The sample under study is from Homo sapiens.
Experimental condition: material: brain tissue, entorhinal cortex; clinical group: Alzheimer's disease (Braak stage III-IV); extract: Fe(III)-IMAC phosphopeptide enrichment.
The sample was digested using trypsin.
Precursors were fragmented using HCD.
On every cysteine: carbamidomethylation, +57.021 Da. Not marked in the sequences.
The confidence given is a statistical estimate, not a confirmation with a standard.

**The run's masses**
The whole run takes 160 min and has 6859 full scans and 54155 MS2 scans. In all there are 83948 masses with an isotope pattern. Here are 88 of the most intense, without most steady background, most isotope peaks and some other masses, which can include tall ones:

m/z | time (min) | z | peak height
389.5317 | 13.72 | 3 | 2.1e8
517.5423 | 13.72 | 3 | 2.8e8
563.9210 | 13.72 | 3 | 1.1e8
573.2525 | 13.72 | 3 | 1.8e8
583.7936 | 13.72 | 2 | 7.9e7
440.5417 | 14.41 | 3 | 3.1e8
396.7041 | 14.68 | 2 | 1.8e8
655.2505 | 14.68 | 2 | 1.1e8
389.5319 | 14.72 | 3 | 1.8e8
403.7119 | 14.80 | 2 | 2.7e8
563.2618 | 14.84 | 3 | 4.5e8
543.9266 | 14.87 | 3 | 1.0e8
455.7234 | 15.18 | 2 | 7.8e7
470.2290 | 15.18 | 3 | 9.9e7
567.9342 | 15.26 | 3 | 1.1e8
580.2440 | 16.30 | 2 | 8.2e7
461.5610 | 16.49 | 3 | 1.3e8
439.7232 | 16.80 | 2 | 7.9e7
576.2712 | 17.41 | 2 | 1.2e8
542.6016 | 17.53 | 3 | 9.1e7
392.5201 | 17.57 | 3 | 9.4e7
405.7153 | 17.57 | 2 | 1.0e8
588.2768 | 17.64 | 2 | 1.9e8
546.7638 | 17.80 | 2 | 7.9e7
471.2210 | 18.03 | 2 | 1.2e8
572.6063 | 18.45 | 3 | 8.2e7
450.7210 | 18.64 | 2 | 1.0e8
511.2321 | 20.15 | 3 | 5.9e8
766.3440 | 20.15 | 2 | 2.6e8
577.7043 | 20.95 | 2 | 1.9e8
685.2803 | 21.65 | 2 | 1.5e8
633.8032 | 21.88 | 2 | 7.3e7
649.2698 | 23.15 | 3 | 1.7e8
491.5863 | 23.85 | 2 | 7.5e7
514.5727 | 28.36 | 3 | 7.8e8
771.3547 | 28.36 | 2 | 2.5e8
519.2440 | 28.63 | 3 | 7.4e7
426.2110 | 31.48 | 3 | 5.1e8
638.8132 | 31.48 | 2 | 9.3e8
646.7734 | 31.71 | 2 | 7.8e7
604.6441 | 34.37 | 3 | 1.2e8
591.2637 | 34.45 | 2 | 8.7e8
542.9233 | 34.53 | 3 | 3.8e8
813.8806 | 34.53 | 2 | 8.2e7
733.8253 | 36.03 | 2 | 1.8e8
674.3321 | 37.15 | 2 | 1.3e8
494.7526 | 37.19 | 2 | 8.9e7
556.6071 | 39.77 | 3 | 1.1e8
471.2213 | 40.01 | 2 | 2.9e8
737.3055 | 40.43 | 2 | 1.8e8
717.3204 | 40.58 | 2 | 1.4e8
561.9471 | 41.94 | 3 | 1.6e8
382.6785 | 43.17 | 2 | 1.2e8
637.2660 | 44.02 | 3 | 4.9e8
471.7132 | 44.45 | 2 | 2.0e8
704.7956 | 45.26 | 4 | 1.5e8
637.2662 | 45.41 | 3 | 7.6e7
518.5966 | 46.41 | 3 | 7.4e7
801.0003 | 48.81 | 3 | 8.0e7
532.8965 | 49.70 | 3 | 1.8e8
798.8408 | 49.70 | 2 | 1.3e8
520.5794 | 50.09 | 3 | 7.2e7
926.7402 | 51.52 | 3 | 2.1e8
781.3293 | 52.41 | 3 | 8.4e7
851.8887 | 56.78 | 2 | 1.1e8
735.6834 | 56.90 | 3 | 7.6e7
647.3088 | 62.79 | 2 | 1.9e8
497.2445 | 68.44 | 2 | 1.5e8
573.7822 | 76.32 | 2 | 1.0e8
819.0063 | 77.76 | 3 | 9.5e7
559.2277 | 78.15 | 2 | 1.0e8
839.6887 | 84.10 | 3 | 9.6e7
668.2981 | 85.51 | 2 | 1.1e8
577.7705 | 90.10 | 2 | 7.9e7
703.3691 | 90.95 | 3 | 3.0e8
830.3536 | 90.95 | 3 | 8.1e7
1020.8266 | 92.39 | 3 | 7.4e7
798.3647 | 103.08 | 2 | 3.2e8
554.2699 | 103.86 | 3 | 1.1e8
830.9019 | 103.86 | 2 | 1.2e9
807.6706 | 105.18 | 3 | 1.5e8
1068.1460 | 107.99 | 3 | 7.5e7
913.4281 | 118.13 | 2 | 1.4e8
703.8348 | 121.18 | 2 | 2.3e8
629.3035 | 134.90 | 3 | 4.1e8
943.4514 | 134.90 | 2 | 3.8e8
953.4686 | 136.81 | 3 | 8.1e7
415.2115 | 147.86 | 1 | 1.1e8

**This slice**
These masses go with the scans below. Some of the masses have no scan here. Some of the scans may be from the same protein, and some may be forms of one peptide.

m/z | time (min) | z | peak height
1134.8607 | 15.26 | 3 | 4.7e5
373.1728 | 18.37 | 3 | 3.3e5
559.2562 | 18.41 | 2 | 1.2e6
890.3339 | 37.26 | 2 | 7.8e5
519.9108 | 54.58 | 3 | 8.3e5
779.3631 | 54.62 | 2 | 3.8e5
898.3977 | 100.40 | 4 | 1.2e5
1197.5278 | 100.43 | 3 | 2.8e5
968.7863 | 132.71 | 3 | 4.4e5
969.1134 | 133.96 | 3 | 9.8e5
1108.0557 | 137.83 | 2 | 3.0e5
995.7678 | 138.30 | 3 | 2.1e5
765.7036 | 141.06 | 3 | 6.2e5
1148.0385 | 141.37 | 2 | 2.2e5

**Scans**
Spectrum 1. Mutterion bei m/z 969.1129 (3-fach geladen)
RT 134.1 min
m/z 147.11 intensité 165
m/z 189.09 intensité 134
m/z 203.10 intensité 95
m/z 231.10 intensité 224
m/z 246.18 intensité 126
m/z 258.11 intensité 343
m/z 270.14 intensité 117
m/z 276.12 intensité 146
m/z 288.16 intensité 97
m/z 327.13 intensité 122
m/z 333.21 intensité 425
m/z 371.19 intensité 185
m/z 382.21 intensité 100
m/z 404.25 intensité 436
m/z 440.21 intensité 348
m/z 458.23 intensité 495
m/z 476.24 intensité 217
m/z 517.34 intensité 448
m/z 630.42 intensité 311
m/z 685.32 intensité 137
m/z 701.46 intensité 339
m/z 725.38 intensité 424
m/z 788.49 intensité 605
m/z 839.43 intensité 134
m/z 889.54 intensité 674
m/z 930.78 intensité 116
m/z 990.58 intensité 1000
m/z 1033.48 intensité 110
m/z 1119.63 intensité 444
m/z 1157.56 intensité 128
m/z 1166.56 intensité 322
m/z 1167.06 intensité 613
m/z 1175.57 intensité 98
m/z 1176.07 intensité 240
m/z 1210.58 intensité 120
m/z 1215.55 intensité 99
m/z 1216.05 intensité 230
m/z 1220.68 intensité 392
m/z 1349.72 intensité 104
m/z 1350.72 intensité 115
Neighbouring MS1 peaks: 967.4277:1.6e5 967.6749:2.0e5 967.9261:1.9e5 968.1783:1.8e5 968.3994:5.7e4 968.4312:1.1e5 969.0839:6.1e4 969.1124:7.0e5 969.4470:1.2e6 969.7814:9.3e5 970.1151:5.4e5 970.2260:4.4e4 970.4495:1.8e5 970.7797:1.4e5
Fragment assignments: y1 +K = 147.11; y2 +V = 246.18; y3 +S = 333.21; y4 +A = 404.25; y5 +L = 517.34; y6 +I = 630.42; y7 +A = 701.46; y8 +S = 788.49; y9 +T = 889.54; y10 +T = 990.58; y11 +E = 1119.63; y12 +T = 1220.68; y13 +E = 1349.72; y24^2 = 1215.55; b2 +TS = 189.09; b3 +S = 276.12; b5 +LS = 476.24; y24-H3PO4^2 = 1166.56; b3-H2O = 258.11; b4-H2O = 371.19; b5-H2O = 458.23; b8-H2O = 725.38; b9-H2O = 839.43; TT internal = 203.10; ET internal = 231.10; SSL-H2O internal = 270.14; SSL internal = 288.16; PGLN internal = 382.21; y24-H3PO4^2 iso1 = 1167.06; y24^2 iso1 = 1216.05; y13 iso1 = 1350.72
Interpretation: TSSLSPGLNTS(ph)N(deam)GDGSETETTSAILASVK
Assignment confidence: high, 85%
Also possible: none in contention

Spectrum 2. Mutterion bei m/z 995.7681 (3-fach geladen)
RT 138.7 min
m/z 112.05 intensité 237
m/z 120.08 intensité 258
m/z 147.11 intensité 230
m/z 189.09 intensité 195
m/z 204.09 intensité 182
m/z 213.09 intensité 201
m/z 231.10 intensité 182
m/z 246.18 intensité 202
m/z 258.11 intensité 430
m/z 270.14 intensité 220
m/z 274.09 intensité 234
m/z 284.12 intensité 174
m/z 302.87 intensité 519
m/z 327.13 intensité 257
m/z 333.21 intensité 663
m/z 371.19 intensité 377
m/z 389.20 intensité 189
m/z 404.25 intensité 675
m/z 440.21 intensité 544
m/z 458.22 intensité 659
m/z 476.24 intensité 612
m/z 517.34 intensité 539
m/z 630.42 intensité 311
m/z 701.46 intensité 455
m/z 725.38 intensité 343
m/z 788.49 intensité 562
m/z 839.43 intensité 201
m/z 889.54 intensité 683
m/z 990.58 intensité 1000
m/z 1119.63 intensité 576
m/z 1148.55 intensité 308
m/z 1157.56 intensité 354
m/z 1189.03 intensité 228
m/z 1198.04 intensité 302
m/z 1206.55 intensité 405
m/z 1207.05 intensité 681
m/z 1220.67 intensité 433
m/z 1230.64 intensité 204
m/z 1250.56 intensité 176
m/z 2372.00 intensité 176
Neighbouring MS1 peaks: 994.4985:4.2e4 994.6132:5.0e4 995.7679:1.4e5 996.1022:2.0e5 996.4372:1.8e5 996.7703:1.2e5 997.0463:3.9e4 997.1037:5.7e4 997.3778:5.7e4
Against scan 1, this peptide measures about 79.97 Da heavier. Shared peaks include scan 1's y5, y6, y7, y8, y9, y10, y11 and y12.
Fragment assignments: y1 +K = 147.11; y2 +V = 246.18; y3 +S = 333.21; y4 +A = 404.25; y5 +L = 517.34; y6 +I = 630.42; y7 +A = 701.46; y8 +S = 788.49; y9 +T = 889.54; y10 +T = 990.58; y11 +E = 1119.63; y12 +T = 1220.67; b2 +TS = 189.09; b4 +SL = 389.20; b5 +S = 476.24; y24-H3PO4^2 = 1206.55; b3-H2O = 258.11; b4-H2O = 371.19; b5-H2O = 458.22; b8-H2O = 725.38; b9-H2O = 839.43; ET-H2O internal = 213.09; ET internal = 231.10; y24-H3PO4^2 iso1 = 1207.05
Interpretation: TSSLSPGLNT(ph)S(ph)N(deam)GDGSETETTSAILASVK
Assignment confidence: high, 85%
Also possible: none in contention

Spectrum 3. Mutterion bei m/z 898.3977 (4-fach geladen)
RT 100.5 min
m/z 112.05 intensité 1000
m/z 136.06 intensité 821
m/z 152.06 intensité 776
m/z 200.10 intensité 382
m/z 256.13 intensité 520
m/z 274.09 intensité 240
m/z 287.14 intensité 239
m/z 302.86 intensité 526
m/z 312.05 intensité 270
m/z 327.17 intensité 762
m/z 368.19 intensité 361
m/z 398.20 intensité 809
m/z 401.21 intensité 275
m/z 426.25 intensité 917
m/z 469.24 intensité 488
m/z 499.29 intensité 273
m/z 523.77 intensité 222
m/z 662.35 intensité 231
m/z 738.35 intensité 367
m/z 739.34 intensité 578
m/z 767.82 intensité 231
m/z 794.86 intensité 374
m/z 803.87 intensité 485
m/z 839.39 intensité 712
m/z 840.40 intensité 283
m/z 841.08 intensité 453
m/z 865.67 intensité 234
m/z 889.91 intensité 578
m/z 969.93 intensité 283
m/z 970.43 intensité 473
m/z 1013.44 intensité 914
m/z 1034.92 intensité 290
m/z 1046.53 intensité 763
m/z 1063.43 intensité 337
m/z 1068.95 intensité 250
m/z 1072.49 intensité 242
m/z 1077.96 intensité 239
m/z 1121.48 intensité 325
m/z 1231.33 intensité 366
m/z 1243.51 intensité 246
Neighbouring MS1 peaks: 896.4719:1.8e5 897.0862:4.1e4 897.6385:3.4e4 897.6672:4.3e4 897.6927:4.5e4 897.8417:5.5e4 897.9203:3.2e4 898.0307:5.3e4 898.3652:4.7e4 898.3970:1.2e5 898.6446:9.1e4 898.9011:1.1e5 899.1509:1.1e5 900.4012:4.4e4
Fragment assignments: y4 = 426.25; y9^2 = 523.77; y14^2 = 739.34; y15^2 +E = 803.87; y16^2 +A = 839.39; y17^2 +T = 889.91; y18^2 +C = 969.93; y19^2 +S = 1013.44; y20^2 +E = 1077.96; y21^2 +S = 1121.48; y23^2 +DE = 1243.51; b2 +AQ = 200.10; b3 +S = 287.14; b5 +VL = 499.29; b6 +Y = 662.35; y15-H2O^2 = 794.86; y20-H2O^2 = 1068.95; y21-H3PO4^2 = 1072.49; b4-H2O = 368.19; y18^2 iso1 = 970.43
Interpretation: AQSVLYQSDLDESESCTAEDGATSRPLSS(ph)PPGR
Assignment confidence: low, 60%
Also possible: AQSVLYQSDLDESESCTAEDGATSRPLS(ph)SPPGR [very low, 20%]; AQSVLYQSDLDESESCTAEDGATS(ph)RPLSSPPGR [very low, 5%]
Localization is not certain.

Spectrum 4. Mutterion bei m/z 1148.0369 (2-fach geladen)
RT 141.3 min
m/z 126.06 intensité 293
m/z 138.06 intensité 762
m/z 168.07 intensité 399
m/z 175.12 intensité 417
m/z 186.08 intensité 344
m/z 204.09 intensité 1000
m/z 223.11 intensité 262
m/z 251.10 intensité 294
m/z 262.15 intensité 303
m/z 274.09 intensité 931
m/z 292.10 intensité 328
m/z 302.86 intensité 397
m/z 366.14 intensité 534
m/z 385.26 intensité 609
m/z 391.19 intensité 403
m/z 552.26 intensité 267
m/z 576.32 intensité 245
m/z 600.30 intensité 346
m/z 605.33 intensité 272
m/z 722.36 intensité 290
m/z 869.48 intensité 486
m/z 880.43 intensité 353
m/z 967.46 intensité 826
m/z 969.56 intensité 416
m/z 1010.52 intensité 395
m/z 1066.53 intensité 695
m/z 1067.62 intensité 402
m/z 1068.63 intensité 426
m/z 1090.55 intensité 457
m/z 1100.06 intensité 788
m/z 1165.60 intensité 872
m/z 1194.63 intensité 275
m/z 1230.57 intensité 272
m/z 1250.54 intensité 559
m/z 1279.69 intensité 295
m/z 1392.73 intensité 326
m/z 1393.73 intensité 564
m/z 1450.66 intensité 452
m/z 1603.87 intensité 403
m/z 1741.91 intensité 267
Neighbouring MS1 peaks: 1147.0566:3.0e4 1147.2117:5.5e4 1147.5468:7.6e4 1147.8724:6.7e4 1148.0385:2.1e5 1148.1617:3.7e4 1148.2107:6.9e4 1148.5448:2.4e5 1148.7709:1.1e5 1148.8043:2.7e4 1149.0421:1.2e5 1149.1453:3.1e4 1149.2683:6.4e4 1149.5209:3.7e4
Fragment assignments: y1 +R = 175.12; y3 +PI = 385.26; y4 +S(ph) = 552.26; y6 +GL = 722.36; y8 +SA = 880.43; y9 +S = 967.46; y10 +V = 1066.53; y11 +V = 1165.60; y13 +NI = 1392.73; b2 +SY = 251.10; y9-H3PO4 = 869.48; y11-H3PO4 = 1067.62; a2 = 223.11; y11-H3PO4 iso1 = 1068.63
Interpretation: SYSTSS(ph)PINIVVSSAGLS(ph)PIR
Assignment confidence: low, 45%
Also possible: SYSTS(ph)SPINIVVSSAGLS(ph)PIR [very low, 25%]; SYS(ph)TSSPINIVVSSAGLS(ph)PIR [very low, 15%]; SYST(ph)SSPINIVVSSAGLS(ph)PIR [very low, 5%]
Localization is not certain.

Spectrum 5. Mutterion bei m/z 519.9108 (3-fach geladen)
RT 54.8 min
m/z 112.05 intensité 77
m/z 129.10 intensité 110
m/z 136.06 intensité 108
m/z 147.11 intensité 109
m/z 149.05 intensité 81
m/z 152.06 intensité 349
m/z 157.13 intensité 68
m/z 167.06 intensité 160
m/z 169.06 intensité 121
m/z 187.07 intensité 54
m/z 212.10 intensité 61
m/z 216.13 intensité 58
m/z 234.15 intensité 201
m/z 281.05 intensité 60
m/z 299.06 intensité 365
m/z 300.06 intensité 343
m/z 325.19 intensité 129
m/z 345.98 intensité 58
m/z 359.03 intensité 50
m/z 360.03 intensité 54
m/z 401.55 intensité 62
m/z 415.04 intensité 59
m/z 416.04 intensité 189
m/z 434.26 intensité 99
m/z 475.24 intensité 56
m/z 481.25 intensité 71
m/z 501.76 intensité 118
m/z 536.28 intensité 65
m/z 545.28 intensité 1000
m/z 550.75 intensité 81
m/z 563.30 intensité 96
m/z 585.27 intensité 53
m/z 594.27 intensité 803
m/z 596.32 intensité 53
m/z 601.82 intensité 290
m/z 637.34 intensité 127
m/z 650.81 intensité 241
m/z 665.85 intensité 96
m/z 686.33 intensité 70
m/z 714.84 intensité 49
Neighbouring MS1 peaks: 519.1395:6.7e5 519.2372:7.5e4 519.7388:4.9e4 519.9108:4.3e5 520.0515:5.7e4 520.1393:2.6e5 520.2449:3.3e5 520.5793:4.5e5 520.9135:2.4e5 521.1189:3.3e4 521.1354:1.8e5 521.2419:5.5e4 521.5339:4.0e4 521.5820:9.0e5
Fragment assignments: y1 +K = 147.11; y2 +S = 234.15; y4 +SL = 434.26; y5 +E = 563.30; y9^2 = 550.75; y10^2 +S = 594.27; y11^2 +L = 650.81; y12^2 +A = 686.33; y13^2 +G = 714.84; b2 +EG = 187.07; y1-H2O = 129.10; y2-H2O = 216.13; y9-H3PO4^2 = 501.76; y10-H3PO4^2 = 545.28; y10-H2O^2 = 585.27; y11-H3PO4^2 = 601.82; y12-H3PO4^2 = 637.34; y13-H3PO4^2 = 665.85; b2-H2O = 169.06; b6-H2O = 596.32
Interpretation: EGALSRVS(ph)DESLSK
Assignment confidence: high, 95%
Also possible: none in contention

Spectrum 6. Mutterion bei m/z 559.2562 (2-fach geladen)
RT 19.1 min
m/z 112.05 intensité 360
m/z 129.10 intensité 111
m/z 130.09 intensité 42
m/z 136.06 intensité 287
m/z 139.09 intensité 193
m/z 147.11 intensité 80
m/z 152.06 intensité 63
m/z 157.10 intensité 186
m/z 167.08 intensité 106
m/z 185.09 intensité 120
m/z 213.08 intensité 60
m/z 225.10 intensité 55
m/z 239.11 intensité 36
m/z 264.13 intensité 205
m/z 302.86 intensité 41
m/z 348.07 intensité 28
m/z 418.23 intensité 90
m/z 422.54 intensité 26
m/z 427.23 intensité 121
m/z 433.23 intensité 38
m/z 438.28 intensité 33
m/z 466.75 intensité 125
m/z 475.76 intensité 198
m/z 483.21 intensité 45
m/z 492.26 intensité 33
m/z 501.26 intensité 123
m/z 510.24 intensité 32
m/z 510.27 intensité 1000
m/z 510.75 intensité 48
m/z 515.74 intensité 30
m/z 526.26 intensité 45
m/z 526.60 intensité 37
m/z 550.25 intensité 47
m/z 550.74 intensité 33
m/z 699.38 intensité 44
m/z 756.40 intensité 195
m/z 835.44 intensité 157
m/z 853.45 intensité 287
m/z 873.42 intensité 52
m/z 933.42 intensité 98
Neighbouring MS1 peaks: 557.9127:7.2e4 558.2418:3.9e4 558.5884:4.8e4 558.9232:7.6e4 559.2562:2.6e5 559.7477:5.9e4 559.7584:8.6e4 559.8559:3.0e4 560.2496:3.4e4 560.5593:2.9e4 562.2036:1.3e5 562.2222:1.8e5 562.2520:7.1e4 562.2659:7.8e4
Fragment assignments: y1 +K = 147.11; y7 = 699.38; y8 +G = 756.40; y9 +P = 853.45; y9^2 = 427.23; y10^2 +P = 475.76; y1-H2O = 129.10; y1-NH3 = 130.09; y9-H2O = 835.44; y9-H2O^2 = 418.23; y10-H2O^2 = 466.75; b2-H3PO4 = 167.08; b3-H3PO4 = 264.13; b10-H3PO4 = 873.42; precursor-H3PO4^2 = 510.27; precursor-H2O^2 = 550.25; precursor-NH3^2 = 550.74; TH internal = 239.11
Interpretation: S(ph)PPGGTHGSLK
Assignment confidence: very high, 99%
Also possible: none in contention

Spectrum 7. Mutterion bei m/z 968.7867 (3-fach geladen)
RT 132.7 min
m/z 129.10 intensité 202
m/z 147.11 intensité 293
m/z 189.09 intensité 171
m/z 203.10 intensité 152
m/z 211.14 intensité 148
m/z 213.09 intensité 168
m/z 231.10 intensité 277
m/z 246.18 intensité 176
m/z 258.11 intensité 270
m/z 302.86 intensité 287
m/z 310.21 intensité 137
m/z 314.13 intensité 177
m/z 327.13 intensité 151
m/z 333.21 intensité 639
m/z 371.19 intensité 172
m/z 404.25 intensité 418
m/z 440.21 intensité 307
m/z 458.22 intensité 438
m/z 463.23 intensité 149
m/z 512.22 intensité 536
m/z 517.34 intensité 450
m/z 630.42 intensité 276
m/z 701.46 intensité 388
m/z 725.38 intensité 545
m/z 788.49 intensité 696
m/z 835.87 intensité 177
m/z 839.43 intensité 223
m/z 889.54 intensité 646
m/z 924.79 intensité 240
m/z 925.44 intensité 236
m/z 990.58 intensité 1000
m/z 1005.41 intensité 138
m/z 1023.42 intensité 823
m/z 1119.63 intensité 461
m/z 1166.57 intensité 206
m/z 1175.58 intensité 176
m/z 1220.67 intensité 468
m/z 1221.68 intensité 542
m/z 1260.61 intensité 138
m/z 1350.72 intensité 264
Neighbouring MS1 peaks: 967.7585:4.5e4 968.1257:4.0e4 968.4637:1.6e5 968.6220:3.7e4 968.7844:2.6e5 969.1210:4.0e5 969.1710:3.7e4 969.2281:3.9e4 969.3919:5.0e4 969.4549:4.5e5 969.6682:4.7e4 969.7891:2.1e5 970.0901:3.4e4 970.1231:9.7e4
Relative to scan 1, the neutral mass is about 0.98 Da lighter. Shared peaks include scan 1's y5, y6, y7, y8, y9, y10, y11 and y12.
Fragment assignments: y1 +K = 147.11; y2 +V = 246.18; y3 +S = 333.21; y4 +A = 404.25; y5 +L = 517.34; y6 +I = 630.42; y7 +A = 701.46; y8 +S = 788.49; y9 +T = 889.54; y10 +T = 990.58; y11 +E = 1119.63; y12 +T = 1220.67; b2 +TS = 189.09; y1-H2O = 129.10; y19-NH3^2 = 925.44; y24-NH3^2 = 1166.57; b3-H2O = 258.11; b4-H2O = 371.19; b5-H3PO4 = 458.22; b8-H3PO4 = 725.38; b9-H3PO4 = 839.43; TT internal = 203.10; ET-H2O internal = 213.09; ET internal = 231.10; y12 iso1 = 1221.68
Interpretation: TSSLS(ph)PGLNTSNGDGSETETTSAILASVK
Assignment confidence: moderate, 70%
Also possible: TSS(ph)LSPGLNTSNGDGSETETTSAILASVK [very low, 20%]
Localization is not certain.

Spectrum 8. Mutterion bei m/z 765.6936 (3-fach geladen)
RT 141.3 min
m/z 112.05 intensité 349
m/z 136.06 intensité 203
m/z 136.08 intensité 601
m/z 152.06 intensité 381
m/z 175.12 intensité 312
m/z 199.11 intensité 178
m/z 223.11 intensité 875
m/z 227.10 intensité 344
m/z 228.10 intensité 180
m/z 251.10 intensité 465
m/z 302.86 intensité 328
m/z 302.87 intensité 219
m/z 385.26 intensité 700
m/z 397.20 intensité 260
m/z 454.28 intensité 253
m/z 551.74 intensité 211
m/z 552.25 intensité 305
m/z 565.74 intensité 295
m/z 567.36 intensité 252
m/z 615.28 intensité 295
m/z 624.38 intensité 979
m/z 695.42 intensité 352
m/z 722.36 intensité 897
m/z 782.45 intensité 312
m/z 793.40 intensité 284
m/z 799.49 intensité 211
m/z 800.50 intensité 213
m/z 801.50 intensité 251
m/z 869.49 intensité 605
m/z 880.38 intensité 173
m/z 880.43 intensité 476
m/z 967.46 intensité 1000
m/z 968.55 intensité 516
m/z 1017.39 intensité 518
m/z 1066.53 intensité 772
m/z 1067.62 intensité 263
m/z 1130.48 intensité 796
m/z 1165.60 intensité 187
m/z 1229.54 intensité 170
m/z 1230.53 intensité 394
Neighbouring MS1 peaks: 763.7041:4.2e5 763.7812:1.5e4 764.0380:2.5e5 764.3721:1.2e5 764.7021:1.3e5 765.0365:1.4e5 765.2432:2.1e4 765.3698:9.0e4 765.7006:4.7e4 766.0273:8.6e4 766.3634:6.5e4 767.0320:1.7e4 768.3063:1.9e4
Fragment assignments: y1 +R = 175.12; y3 +PI = 385.26; y4 +S(ph) = 552.25; y6 +GL = 722.36; y7 +A = 793.40; y7^2 = 397.20; y8 +S = 880.43; y9 +S = 967.46; y10 +V = 1066.53; y11 +V = 1165.60; b2 +SY = 251.10; b9 = 1017.39; b10 +I = 1130.48; b11 +V = 1229.54; y4-H3PO4 = 454.28; y5-H3PO4 = 567.36; y6-H3PO4 = 624.38; y7-H3PO4 = 695.42; y8-H3PO4 = 782.45; y9-H3PO4 = 869.49; y10-H3PO4 = 968.55; y11-H3PO4 = 1067.62; a2 = 223.11; imm Y = 136.08
Interpretation: SYSTSS(ph)PINIVVSSAGLS(ph)PIR
Assignment confidence: low, 45%
Also possible: SY(ph)STSSPINIVVSSAGLS(ph)PIR [very low, 20%]; SYSTS(ph)SPINIVVSSAGLS(ph)PIR [very low, 15%]; SYS(ph)TSSPINIVVSSAGLS(ph)PIR [very low, 10%]
Localization is not certain.

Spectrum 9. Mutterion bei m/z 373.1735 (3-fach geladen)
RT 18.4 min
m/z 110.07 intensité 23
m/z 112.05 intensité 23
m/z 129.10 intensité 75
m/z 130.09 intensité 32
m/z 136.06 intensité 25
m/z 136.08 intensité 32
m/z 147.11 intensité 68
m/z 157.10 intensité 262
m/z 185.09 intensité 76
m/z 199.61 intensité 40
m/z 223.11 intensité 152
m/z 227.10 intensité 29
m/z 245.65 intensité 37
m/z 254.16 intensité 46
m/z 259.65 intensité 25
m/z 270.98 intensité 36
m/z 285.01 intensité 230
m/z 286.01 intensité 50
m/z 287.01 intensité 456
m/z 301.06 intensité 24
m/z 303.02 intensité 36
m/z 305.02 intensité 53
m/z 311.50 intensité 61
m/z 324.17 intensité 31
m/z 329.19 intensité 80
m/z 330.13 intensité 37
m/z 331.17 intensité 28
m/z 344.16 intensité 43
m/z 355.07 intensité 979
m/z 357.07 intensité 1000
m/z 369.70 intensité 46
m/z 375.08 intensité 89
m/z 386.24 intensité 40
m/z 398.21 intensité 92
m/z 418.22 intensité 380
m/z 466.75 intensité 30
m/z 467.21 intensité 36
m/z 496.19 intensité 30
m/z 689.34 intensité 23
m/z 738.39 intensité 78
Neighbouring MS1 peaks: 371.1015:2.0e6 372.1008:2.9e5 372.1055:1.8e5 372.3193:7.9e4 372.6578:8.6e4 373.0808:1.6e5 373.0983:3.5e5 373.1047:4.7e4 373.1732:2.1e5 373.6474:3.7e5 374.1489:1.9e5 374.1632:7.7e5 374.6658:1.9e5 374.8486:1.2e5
Fragment assignments: y1 +K = 147.11; y9^2 = 467.21; y10^3 +P = 344.16; b2 +SP = 185.09; y1-H2O = 129.10; y1-NH3 = 130.09; y4-H3PO4 = 386.24; y8-H3PO4 = 738.39; y8-H3PO4^2 = 369.70; y9-H3PO4^2 = 418.22; y10-H3PO4^2 = 466.75; a2 = 157.10; imm H = 110.07
Interpretation: SPPGGTHGS(ph)LK
Assignment confidence: moderate, 70%
Also possible: SPPGGT(ph)HGSLK [very low, 30%]
Localization is not certain.

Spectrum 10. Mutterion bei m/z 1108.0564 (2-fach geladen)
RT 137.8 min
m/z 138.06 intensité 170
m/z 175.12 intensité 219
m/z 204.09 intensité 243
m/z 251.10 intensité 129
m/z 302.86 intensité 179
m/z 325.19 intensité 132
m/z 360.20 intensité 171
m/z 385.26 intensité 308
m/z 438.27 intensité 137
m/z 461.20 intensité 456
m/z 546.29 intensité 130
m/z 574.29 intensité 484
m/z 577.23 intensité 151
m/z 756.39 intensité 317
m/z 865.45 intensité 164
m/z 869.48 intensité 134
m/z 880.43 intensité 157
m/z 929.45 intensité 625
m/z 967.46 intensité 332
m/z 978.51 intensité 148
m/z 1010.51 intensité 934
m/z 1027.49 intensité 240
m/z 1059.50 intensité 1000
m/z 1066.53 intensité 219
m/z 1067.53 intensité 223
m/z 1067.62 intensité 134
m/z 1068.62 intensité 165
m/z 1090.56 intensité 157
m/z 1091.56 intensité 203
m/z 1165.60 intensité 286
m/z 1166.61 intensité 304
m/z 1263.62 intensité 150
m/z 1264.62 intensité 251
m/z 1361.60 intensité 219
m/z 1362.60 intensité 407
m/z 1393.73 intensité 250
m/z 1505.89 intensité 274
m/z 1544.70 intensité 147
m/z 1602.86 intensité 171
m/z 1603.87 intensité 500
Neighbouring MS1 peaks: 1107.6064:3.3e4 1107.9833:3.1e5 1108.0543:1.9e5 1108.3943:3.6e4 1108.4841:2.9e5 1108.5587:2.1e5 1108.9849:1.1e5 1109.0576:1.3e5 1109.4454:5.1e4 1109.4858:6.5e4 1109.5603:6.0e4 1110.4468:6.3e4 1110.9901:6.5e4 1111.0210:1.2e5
Fragment assignments: y1 +R = 175.12; y3 +PI = 385.26; y8 = 880.43; y9 +S = 967.46; y10 +V = 1066.53; y11 +V = 1165.60; y15 = 1602.86; b2 +SY = 251.10; y9-H3PO4 = 869.48; y11-H3PO4 = 1067.62; PIN internal = 325.19; PINI internal = 438.27; y10 iso1 = 1067.53; y11-H3PO4 iso1 = 1068.62; y11 iso1 = 1166.61
Interpretation: SYSTSSPINIVVSSAGLS(ph)PIR
Assignment confidence: high, 85%
Also possible: none in contention

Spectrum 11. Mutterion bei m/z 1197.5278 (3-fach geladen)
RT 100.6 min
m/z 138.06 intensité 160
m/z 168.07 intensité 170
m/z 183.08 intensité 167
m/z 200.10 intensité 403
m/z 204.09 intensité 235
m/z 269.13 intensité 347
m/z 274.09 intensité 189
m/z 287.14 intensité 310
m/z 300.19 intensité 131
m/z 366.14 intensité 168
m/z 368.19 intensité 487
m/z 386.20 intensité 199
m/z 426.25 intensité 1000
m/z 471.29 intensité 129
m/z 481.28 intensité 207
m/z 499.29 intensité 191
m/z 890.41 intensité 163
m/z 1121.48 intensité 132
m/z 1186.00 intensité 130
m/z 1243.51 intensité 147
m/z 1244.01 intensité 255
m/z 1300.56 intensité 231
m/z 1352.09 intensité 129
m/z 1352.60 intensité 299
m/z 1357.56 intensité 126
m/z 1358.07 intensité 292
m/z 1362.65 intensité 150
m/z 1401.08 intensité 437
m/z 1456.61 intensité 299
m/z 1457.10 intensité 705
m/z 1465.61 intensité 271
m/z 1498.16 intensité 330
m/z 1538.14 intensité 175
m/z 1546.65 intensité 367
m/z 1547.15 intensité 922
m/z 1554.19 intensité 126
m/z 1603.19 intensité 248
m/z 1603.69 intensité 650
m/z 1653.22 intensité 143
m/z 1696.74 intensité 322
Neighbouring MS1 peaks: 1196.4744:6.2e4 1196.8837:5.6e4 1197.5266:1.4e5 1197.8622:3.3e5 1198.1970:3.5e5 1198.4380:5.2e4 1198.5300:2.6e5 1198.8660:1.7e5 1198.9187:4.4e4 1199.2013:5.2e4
Fragment assignments: y4 = 426.25; y8 = 890.41; y13 = 1362.65; y21^2 = 1121.48; y22^2 +E = 1186.00; y23^2 +D = 1243.51; y25^2 +DL = 1357.56; y26^2 +S = 1401.08; y28^2 +YQ = 1546.65; y29^2 +L = 1603.19; b2 +AQ = 200.10; b3 +S = 287.14; b4 +V = 386.20; b5 +L = 499.29; y26-H3PO4^2 = 1352.09; y27-NH3^2 = 1456.61; y28-NH3^2 = 1538.14; y29-H3PO4^2 = 1554.19; b2-NH3 = 183.08; b3-H2O = 269.13; b4-H2O = 368.19; b5-H2O = 481.28; a5 = 471.29; SVL internal = 300.19; y23^2 iso1 = 1244.01; y26-H3PO4^2 iso1 = 1352.60; y25^2 iso1 = 1358.07; y27-NH3^2 iso1 = 1457.10; y28^2 iso1 = 1547.15; y29^2 iso1 = 1603.69
Interpretation: AQSVLYQSDLDESESCTAEDGATSRPLSS(ph)PPGR
Assignment confidence: moderate, 75%
Also possible: AQSVLYQSDLDESESCTAEDGATSRPLS(ph)SPPGR [very low, 15%]
Localization is not certain.

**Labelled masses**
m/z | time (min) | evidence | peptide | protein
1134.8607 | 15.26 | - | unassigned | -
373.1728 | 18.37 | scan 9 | SPPGGTHGS(ph)LK (site uncertain) | ADGRL1
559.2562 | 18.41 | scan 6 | S(ph)PPGGTHGSLK | ADGRL1
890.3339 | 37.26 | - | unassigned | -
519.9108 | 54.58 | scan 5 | EGALSRVS(ph)DESLSK | SLC20A2
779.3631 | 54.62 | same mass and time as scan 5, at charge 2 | EGALSRVS(ph)DESLSK | SLC20A2
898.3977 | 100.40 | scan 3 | AQSVLYQSDLDESESCTAEDGATSRPLSS(ph)PPGR (site uncertain) | ADGRL1
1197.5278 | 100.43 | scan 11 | AQSVLYQSDLDESESCTAEDGATSRPLSS(ph)PPGR (site uncertain) | ADGRL1
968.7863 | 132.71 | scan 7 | TSSLS(ph)PGLNTSNGDGSETETTSAILASVK (site uncertain) | CTNND2
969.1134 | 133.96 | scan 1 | TSSLSPGLNTS(ph)N(deam)GDGSETETTSAILASVK | CTNND2
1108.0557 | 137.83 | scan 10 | SYSTSSPINIVVSSAGLS(ph)PIR | CTNND2
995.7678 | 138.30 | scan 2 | TSSLSPGLNT(ph)S(ph)N(deam)GDGSETETTSAILASVK | CTNND2
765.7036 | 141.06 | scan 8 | SYSTSS(ph)PINIVVSSAGLS(ph)PIR (site uncertain) | CTNND2
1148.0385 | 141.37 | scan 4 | SYSTSS(ph)PINIVVSSAGLS(ph)PIR (site uncertain) | CTNND2

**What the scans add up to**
- Scans 1, 2, 4, 7, 8 and 10: 2 peptides of Catenin delta-2 (CTNND2, Q9UQB3). These scans cover residues 28-56 and 310-330 of its 1225 residues.
- Scans 3, 6, 9 and 11: 2 peptides of Adhesion G protein-coupled receptor L1 (ADGRL1, O94910). These scans cover residues 1121-1131 and 1349-1381 of its 1474 residues.